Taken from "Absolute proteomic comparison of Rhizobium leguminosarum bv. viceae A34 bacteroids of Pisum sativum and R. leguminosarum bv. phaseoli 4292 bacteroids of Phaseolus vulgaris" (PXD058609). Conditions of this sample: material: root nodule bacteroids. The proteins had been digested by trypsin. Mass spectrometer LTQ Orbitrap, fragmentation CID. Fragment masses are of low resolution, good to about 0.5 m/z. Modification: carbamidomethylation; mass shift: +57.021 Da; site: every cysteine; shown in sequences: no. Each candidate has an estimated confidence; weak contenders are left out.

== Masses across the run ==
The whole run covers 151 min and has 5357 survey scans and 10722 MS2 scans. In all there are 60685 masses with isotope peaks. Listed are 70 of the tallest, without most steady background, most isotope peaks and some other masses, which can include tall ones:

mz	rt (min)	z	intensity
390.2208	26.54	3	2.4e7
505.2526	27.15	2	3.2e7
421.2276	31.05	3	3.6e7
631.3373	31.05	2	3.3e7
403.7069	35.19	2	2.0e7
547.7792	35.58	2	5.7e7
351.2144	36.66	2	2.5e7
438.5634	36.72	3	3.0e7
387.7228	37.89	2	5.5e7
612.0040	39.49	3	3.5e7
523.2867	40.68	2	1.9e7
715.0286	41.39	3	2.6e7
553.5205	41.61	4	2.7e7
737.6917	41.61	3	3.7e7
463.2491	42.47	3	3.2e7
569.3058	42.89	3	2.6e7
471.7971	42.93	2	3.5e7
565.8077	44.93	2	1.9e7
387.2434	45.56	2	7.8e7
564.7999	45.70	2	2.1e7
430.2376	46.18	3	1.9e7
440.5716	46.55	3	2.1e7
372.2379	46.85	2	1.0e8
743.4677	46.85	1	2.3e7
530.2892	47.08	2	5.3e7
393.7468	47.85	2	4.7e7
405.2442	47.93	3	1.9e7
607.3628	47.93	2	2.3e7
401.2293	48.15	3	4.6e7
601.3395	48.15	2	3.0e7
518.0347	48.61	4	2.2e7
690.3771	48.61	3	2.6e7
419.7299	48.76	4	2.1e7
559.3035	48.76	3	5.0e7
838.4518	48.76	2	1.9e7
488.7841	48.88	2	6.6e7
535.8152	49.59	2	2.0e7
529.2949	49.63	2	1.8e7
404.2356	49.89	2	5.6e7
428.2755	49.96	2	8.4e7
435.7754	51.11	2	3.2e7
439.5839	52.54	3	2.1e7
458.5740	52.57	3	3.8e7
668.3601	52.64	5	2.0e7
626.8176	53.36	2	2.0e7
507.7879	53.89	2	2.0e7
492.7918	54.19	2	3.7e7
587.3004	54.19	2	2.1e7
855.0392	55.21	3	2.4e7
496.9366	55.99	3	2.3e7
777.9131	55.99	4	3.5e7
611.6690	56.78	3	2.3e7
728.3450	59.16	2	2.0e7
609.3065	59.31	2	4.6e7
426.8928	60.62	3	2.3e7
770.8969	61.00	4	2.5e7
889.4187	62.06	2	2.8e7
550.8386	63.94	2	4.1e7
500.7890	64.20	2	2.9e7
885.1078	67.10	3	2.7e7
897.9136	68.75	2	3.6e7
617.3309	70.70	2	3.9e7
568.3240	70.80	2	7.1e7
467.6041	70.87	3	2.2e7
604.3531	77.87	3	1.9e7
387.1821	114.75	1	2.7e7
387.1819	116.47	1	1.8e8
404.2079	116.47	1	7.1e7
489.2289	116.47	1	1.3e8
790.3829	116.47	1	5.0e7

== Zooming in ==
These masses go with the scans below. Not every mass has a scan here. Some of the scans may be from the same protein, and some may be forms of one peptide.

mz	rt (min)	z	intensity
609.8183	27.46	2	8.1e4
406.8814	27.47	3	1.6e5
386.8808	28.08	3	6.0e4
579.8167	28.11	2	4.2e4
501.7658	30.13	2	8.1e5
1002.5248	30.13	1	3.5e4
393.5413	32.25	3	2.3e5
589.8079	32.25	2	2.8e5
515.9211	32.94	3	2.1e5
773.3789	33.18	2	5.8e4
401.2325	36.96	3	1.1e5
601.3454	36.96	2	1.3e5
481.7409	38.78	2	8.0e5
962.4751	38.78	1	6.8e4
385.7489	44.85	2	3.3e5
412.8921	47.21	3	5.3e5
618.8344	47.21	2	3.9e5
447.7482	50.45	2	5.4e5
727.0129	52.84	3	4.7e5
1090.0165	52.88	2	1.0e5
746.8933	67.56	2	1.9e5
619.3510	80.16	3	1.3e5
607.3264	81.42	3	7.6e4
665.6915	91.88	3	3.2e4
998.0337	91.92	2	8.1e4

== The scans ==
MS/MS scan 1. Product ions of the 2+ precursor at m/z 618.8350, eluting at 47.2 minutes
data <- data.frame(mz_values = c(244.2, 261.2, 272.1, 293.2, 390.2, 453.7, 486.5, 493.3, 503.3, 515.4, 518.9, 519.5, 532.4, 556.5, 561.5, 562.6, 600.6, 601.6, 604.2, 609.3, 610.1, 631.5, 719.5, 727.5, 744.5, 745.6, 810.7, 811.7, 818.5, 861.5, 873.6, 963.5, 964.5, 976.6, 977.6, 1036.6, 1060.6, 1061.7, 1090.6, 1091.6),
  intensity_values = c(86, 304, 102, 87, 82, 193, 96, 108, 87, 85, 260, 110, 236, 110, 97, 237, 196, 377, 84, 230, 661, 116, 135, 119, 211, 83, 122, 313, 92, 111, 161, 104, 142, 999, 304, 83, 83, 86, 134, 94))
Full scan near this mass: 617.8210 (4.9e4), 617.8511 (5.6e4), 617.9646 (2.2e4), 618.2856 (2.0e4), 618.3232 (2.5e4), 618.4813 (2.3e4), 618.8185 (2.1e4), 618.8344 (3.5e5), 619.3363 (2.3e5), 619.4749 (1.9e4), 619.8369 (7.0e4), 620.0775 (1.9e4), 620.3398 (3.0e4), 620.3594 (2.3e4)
Putative peptide: LSYELVRDNK
Confidence: 99%
Source protein: Cold shock domain-containing protein (cspC, A0A154IDP2)
Assignments: b8 at 976.6, prec-H2O 2+ at 610.1, b8 isotope at 977.6, y2 at 261.2, y8 2+ at 518.9, y9 2+ at 562.6, y4 at 532.4, y6 at 744.5, y7 at 873.6, b9 at 1090.6, y6-NH3 at 727.5, y5 at 631.5, b7 at 861.5, b4 at 493.3, b9 isotope at 1091.6, y2-NH3 at 244.2, y4-NH3 at 515.4, y6 isotope at 745.6, y8 at 1036.6

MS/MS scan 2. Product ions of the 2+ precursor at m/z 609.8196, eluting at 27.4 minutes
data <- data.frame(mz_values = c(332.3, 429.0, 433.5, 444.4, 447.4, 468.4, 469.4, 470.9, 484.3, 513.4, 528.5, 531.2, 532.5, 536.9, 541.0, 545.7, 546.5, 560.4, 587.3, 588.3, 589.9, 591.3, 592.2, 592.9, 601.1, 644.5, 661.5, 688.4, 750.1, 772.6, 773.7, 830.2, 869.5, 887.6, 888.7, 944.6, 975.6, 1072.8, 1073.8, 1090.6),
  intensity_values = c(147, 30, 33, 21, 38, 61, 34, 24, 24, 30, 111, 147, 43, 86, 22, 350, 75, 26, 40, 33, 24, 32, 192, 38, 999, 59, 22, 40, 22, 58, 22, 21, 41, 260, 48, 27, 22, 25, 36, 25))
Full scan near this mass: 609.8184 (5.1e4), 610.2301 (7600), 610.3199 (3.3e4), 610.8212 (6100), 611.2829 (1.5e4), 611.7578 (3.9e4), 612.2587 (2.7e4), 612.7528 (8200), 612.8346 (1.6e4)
Putative peptide: AGMRDLKDGQK
Confidence: 99%
Source protein: Cold shock domain-containing protein (cspC, A0A154IDP2)
Assignments: prec-H2O 2+ at 601.1, y9 2+ at 545.7, b8 at 887.6, y3 at 332.3, b5 at 531.2, b10 2+ or y9-H2O 2+ at 536.9, b6 at 644.5, b7 at 772.6, b8 isotope at 888.7, b8-H2O at 869.5, y6 at 688.4, y4 at 447.4, y9-NH3 at 1073.8, b5-H2O at 513.4, b9 at 944.6, y9 at 1090.6, b7 isotope at 773.7

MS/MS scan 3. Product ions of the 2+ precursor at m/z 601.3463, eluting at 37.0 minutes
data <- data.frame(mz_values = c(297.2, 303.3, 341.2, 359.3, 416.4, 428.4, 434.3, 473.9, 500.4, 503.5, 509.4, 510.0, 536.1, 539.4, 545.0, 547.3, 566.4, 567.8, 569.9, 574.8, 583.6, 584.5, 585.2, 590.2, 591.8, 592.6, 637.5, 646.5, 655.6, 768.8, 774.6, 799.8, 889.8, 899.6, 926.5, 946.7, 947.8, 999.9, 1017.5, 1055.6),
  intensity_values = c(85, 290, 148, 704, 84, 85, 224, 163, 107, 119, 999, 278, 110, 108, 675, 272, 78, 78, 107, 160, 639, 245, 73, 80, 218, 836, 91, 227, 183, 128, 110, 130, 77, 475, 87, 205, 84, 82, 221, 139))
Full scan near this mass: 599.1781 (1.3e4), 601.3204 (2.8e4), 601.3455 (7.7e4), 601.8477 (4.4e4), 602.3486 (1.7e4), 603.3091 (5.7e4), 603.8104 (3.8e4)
Putative peptide: LAAGDKVIASEK
Confidence: 99%
Source protein: Large ribosomal subunit protein uL2 (rplB, B5ZYT8)
Assignments: y10 2+ at 509.4, prec-H2O 2+ at 592.6, y11 2+ at 545.0, y5 at 547.3, y6 at 646.5, y4 at 434.3, y10 at 1017.5, y9 at 946.7, b7 at 655.6, y9 2+ at 473.9, b11 at 1055.6, y7 at 774.6, b6-NH3 at 539.4, b7-H2O at 637.5, b10 at 926.5, b5 at 428.4, y4-H2O at 416.4, y9 isotope at 947.8, y8 at 889.8

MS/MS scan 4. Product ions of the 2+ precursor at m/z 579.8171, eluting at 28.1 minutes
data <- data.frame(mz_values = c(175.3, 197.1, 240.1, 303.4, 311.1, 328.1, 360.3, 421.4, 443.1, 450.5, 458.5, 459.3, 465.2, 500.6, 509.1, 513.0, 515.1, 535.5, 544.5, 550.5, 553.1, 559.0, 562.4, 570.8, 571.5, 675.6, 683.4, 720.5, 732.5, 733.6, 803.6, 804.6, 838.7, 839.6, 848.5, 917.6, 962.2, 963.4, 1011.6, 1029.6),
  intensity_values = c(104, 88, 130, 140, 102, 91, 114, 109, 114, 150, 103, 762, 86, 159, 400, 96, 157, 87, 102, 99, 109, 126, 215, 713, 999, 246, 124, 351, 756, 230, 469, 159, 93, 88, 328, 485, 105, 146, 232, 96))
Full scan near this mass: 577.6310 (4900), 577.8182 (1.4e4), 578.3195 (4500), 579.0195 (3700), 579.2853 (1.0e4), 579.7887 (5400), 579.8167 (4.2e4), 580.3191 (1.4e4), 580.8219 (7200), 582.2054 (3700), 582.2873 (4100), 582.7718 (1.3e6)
Putative peptide: AAVNAGTDVGKR
Confidence: 99%
Source protein: Adenylate kinase (A4A59_007760, A0ACD5F8P5)
Assignments: y4 at 459.3, y7 at 732.5, prec-H2O 2+ at 570.8, y9 at 917.6, y8 at 803.6, y10 2+ at 509.1, y6 at 675.6, y7 isotope at 733.6, y8 isotope at 804.6, y9-H2O 2+ at 450.5, y2 at 303.4, b8-NH3 at 683.4, y3 at 360.3, y1 at 175.3, y11 2+ at 544.5, y11-H2O 2+ at 535.5

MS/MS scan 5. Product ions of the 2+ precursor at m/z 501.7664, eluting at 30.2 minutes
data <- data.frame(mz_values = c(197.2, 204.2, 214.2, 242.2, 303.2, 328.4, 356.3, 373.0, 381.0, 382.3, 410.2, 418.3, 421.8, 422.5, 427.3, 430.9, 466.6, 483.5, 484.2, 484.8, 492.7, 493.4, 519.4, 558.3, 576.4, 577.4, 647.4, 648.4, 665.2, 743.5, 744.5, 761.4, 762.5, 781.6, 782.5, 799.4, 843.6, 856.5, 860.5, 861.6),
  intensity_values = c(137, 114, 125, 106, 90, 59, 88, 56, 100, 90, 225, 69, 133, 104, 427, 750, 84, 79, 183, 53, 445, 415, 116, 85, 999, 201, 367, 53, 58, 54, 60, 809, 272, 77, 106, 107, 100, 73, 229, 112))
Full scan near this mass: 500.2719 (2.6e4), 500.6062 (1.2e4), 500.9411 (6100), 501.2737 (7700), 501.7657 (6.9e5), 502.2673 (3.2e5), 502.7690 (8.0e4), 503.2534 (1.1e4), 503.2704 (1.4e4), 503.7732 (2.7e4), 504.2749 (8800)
Relative to scan 4, the neutral mass is about 156.10 Da lighter. Moved by the same mass: that scan's y3 to 204.2 (y2 here), y4 to 303.2 (y3 here), y6 to 519.4 (y5 here), y7 to 576.4 (y6 here), y8 to 647.4 (y7 here).
Putative peptide: AAVNAGTDVGK
Confidence: 99%
Source protein: Adenylate kinase (A4A59_007760, A0ACD5F8P5)
Assignments: y6 at 576.4, y8 at 761.4, y9 2+ at 430.9, prec-H2O 2+ at 492.7, b5 at 427.3, y7 at 647.4, y8 isotope at 762.5, y9 at 860.5, b5-NH3 at 410.2, y6 isotope at 577.4, b6 at 484.2, a3 at 214.2, y5 at 519.4, y2 at 204.2, y9 isotope at 861.6, b9 at 799.4, b3 at 242.2, y3 at 303.2, b4 at 356.3, y6-H2O at 558.3, b10 at 856.5, y4 at 418.3, y8-NH3 at 744.5, y8-H2O at 743.5, y7 isotope at 648.4

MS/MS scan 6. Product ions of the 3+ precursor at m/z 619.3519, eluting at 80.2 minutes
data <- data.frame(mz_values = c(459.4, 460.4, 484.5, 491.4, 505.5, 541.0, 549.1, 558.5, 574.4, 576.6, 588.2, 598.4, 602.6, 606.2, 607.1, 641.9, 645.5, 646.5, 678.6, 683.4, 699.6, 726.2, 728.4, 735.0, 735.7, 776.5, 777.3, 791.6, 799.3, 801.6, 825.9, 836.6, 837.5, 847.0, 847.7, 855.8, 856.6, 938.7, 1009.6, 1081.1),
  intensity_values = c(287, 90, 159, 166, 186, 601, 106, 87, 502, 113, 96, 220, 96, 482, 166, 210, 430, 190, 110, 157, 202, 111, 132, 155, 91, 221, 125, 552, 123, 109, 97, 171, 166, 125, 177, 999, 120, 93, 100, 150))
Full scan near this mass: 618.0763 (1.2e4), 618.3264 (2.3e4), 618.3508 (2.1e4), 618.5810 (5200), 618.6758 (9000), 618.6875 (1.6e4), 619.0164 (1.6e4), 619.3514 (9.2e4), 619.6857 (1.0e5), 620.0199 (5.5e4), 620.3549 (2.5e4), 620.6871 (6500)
Putative peptide: VIDREIVLAAMADAIQK
Confidence: 99%
Source protein: Transcription termination/antitermination protein NusA (nusA, A0A7W9ZTI8)
Assignments: b16 2+ at 855.8, b10 2+ at 541.0, b15 2+ at 791.6, y5 at 574.4, b11 2+ at 606.2, y6 at 645.5, y4 at 459.4, y7 at 776.5, b12 2+ at 641.9, b13 2+ at 699.6, y6 isotope at 646.5, b9 2+ at 505.5, b4 at 484.5, b14 2+ at 735.0, b9 at 1009.6, b8 at 938.7, y4 isotope at 460.4

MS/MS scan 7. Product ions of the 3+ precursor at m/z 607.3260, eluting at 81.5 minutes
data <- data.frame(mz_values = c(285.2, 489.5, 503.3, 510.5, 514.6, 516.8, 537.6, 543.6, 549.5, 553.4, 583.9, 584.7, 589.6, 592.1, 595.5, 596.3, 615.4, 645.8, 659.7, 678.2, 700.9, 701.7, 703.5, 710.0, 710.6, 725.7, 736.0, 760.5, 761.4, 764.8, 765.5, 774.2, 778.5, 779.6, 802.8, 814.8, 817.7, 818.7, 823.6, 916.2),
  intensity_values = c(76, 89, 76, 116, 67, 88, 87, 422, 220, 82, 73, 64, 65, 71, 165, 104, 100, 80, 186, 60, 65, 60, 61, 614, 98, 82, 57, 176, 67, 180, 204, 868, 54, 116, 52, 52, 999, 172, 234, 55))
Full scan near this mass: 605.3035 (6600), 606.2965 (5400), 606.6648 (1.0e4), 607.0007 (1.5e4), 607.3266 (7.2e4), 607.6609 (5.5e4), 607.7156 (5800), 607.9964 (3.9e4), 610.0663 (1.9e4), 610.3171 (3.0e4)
Putative peptide: SSVQTVLQTMKDDLVR
Confidence: 90%
Source protein: Prokaryotic dksA/traR C4-type zinc finger family protein (DLJ82_6239, A0A2Z4YS73)
Assignments: y13 2+ or b14 2+ at 774.2, y12 2+ at 710.0, y14 2+ or b15 2+ at 823.6, y14 3+ at 549.5, y11 2+ or b12 2+ at 659.7, b14-H2O 2+ or y13-H2O 2+ at 764.8, y8 2+ at 489.5, y9 2+ at 553.4, b5 at 503.3, y12-H2O 2+ at 700.9

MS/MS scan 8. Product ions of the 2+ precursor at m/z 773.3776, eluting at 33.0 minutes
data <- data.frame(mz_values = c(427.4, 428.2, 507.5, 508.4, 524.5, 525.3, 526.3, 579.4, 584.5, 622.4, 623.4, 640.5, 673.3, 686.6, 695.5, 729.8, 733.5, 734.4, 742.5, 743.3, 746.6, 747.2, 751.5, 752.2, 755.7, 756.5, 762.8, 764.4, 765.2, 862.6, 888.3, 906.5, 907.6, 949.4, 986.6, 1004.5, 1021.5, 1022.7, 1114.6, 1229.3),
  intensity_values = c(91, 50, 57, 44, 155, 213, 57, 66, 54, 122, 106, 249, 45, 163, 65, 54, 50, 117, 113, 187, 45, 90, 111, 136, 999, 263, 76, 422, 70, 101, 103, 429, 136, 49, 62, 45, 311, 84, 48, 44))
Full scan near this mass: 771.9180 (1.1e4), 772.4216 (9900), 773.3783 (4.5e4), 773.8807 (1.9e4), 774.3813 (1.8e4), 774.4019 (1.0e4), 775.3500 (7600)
Putative peptide: RRPDDTPETMTAR
Confidence: 90%
Source protein: Adenylate kinase (A4A59_007760, A0ACD5F8P5)
Assignments: y8 at 906.5, prec-H2O 2+ at 764.4, y9 at 1021.5, b5 at 640.5, b4 at 525.3, b12 2+ or y12-H2O 2+ at 686.6, y8 isotope at 907.6, b5-H2O at 622.4, y9 isotope at 1022.7, y5 at 579.4, y12 2+ at 695.5, b4 isotope at 526.3, b8-H2O at 949.4, y9-NH3 at 1004.5

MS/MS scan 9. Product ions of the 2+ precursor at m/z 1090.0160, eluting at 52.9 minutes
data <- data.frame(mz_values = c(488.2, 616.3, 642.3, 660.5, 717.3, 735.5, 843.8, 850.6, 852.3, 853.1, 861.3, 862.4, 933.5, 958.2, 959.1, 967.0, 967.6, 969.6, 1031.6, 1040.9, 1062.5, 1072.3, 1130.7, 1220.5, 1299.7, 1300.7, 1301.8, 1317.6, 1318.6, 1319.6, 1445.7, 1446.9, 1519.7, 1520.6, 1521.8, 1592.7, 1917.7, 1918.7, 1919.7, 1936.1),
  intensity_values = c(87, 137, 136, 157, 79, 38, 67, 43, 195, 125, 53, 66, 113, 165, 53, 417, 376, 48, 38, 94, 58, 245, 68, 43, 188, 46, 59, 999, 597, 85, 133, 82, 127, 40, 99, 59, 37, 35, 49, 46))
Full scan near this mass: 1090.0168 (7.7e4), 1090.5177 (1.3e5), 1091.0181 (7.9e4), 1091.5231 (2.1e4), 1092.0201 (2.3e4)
Putative peptide: VFPDQFKPGTETGDEEASPK
Confidence: 99%
Source protein: Cytochrome c (CUJ84_Chr001058, A0A2K9YZN5)
Assignments: y13 at 1317.6, y13 isotope at 1318.6, y18 2+ at 967.0, y13-H2O at 1299.7, y18-H2O 2+ at 958.2, y6 at 660.5, y6-H2O at 642.3, y14 at 1445.7, b14 at 1519.7, y9 at 933.5, y19 2+ at 1040.9, y14 isotope at 1446.9, b6-NH3 at 717.3, b7 at 862.4, y15 at 1592.7, y10 at 1062.5, y16 2+ at 861.3, b18 at 1936.1, y12 at 1220.5, b14 isotope at 1520.6, y19-H2O 2+ at 1031.6, b18-H2O at 1917.7, b18-H2O isotope at 1918.7

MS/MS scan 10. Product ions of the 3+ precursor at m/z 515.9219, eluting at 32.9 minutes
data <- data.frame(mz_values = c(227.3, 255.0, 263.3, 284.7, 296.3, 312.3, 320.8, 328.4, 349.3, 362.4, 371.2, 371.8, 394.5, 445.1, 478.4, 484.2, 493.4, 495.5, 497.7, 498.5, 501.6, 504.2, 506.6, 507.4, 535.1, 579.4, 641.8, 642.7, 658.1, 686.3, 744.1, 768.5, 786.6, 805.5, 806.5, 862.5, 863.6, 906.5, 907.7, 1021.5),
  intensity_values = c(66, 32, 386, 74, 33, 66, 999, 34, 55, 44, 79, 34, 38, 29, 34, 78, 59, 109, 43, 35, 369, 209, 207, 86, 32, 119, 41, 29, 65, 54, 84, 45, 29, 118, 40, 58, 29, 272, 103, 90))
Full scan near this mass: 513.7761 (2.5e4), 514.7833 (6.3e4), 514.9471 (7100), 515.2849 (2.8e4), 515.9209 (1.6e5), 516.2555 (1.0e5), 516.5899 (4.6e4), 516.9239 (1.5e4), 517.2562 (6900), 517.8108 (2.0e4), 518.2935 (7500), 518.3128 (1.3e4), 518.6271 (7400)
The same neutral mass as scan 8, in a different charge state and at about the same time. Shared peaks include scan 8's y5, y8 and y9.
Putative peptide: RRPDDTPETMTAR
Confidence: 99%
Source protein: Adenylate kinase (A4A59_007760, A0ACD5F8P5)
Assignments: b5 2+ at 320.8, b4 2+ at 263.3, y8 at 906.5, y5 at 579.4, y7 at 805.5, y8 isotope at 907.7, y9 at 1021.5, b6 2+ at 371.2, b8 2+ at 484.2, y7 isotope at 806.5, y4 at 478.4, b2-NH3 at 296.3, b9 2+ at 535.1

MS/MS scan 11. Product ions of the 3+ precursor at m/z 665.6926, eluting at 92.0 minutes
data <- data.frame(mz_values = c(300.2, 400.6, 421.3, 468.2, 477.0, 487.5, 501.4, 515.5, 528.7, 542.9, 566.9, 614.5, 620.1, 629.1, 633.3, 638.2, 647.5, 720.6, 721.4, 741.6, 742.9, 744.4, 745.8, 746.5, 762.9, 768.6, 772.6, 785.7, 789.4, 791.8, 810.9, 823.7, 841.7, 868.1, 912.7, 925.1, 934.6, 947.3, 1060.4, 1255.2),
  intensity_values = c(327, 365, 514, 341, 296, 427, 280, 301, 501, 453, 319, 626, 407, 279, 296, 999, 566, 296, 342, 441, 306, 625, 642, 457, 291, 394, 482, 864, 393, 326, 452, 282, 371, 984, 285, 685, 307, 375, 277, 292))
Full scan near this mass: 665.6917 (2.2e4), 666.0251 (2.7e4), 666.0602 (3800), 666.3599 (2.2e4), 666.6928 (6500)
Putative peptide: LFTMEVPEIYDGIIQVK
Confidence: 90%
Source protein: Transcription termination/antitermination protein NusA (nusA, A0A7W9ZTI8)
Assignments: y11 2+ at 638.2, y15 2+ at 868.1, b16 2+ at 925.1, y7 at 772.6, y4 at 487.5, b6 at 721.4, y8 2+ at 468.2, y11-H2O 2+ at 629.1, b9 at 1060.4

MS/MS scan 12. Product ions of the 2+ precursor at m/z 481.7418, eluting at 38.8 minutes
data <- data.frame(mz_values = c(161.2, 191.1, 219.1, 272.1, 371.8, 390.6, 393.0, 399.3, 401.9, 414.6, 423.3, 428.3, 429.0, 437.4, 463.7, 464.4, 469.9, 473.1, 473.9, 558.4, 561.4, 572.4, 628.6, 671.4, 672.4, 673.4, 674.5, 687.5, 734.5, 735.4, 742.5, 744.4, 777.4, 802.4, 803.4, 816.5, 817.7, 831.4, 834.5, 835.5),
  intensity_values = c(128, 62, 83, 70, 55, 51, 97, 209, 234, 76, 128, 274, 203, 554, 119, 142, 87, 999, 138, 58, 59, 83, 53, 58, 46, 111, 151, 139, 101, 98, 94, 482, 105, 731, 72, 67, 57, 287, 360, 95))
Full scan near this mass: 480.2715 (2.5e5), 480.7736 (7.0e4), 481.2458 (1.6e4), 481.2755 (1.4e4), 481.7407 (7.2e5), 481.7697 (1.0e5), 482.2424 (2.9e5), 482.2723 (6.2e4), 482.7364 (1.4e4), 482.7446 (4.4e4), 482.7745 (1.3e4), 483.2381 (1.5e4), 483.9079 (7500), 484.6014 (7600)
Putative peptide: MSADRLQAA
Confidence: 99%
Source protein: Cold shock domain-containing protein (cspC, A0A154IDP2)
Assignments: prec-H2O 2+ at 473.1, b7 at 802.4, b8 2+ at 437.4, y7 at 744.4, y8 at 831.4, b7 2+ at 401.9, y2 at 161.2, y6 at 673.4, b2 at 219.1, b7 isotope at 803.4, a2 at 191.1, b5 at 561.4, y5 at 558.4

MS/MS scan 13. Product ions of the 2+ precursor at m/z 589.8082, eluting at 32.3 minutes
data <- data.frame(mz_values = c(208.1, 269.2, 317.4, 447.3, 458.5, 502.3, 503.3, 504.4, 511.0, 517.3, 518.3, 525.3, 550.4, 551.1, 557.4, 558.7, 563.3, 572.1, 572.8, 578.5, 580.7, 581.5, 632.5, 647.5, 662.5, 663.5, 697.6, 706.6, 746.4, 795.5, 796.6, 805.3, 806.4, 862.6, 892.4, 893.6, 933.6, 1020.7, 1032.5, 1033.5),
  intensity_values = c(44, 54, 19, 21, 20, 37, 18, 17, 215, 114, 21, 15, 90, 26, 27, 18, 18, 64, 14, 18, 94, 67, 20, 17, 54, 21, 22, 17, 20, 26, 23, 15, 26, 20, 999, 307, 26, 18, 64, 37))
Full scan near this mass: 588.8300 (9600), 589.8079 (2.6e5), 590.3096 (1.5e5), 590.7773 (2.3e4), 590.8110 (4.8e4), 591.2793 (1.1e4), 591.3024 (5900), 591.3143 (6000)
Putative peptide: GTKPYDAEAVK
Confidence: 99%
Source protein: Cytochrome c (CUJ84_Chr001058, A0A2K9YZN5)
Assignments: y8 at 892.4, y8 isotope at 893.6, y9 2+ at 511.0, y5 at 517.3, prec-H2O 2+ at 580.7, b10 at 1032.5, b3-H2O at 269.2, b6 at 662.5, b10 isotope at 1033.5, b9 at 933.6, y7 at 795.5, b6 isotope at 663.5, y5 isotope at 518.3, y6 at 632.5, b8 at 862.6

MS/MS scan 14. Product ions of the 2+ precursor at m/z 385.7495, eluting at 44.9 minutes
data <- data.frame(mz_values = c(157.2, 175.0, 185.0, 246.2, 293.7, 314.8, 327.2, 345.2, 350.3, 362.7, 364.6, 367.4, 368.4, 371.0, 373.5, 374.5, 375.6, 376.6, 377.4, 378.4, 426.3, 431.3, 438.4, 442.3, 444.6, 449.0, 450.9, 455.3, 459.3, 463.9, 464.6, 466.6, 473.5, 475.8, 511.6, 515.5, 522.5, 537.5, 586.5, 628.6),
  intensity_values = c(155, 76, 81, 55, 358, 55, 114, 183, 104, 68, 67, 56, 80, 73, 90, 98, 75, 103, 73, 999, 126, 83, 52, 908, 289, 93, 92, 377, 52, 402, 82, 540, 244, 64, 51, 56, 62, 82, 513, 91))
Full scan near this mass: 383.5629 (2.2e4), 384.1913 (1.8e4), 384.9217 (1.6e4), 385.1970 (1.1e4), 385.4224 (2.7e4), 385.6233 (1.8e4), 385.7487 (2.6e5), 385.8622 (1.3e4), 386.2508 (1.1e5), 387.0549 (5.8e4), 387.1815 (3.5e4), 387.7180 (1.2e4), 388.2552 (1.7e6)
Putative peptide: AIIQAVR
Confidence: 80%
Competing matches: another sequence or form, 20%
Assignments: y5 at 586.5, y5 2+ at 293.7, y4 at 473.5, y3 at 345.2, a2 or y1-H2O at 157.2, b4 at 426.3, y3-H2O at 327.2, y6 2+ at 350.3, b2 at 185.0, y1 at 175.0

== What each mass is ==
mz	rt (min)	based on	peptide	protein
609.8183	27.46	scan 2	AGMRDLKDGQK	cspC
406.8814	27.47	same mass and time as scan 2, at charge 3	AGMRDLKDGQK	cspC
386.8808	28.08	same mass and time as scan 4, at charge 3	AAVNAGTDVGKR	Adenylate kinase (A0ACD5F8P5)
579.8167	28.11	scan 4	AAVNAGTDVGKR	Adenylate kinase (A0ACD5F8P5)
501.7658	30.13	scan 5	AAVNAGTDVGK	Adenylate kinase (A0ACD5F8P5)
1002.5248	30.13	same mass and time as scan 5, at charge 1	AAVNAGTDVGK	Adenylate kinase (A0ACD5F8P5)
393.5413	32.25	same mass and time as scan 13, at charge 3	GTKPYDAEAVK	Cytochrome c (A0A2K9YZN5)
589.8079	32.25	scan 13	GTKPYDAEAVK	Cytochrome c (A0A2K9YZN5)
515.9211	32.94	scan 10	RRPDDTPETMTAR	Adenylate kinase (A0ACD5F8P5)
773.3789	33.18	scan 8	RRPDDTPETMTAR	Adenylate kinase (A0ACD5F8P5)
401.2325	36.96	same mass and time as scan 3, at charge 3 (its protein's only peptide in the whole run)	LAAGDKVIASEK	rplB (rests on one peptide)
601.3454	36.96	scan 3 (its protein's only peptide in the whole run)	LAAGDKVIASEK	rplB (rests on one peptide)
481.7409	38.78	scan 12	MSADRLQAA	cspC
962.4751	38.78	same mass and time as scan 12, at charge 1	MSADRLQAA	cspC
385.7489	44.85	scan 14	AIIQAVR (uncertain)	-
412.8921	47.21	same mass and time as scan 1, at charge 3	LSYELVRDNK	cspC
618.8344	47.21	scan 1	LSYELVRDNK	cspC
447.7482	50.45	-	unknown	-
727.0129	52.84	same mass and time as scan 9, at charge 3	VFPDQFKPGTETGDEEASPK	Cytochrome c (A0A2K9YZN5)
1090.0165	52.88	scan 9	VFPDQFKPGTETGDEEASPK	Cytochrome c (A0A2K9YZN5)
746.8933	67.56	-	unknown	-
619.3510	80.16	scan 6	VIDREIVLAAMADAIQK	nusA
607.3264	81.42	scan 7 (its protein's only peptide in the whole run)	SSVQTVLQTMKDDLVR	Prokaryotic dksA/traR C4-type zinc finger family protein (A0A2Z4YS73) (rests on one peptide)
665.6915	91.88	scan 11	LFTMEVPEIYDGIIQVK	nusA
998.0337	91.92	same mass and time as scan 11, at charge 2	LFTMEVPEIYDGIIQVK	nusA

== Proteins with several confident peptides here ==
- Scans 1, 2 and 12: 3 peptides of Cold shock domain-containing protein (cspC, A0A154IDP2). These scans cover residues 37-57 and 61-69 of its 69 residues.
- Scans 4, 5, 8 and 10: 3 peptides of Adenylate kinase (A4A59_007760, A0ACD5F8P5). These scans cover residues 37-48 and 160-172 of its 216 residues.
- Scans 6 and 11: 2 peptides of Transcription termination/antitermination protein NusA (nusA, A0A7W9ZTI8). These scans cover residues 22-38 and 212-228 of its 535 residues.
- Scans 9 and 13: 2 peptides of Cytochrome c (CUJ84_Chr001058, A0A2K9YZN5). These scans cover residues 50-60 and 72-91 of its 146 residues.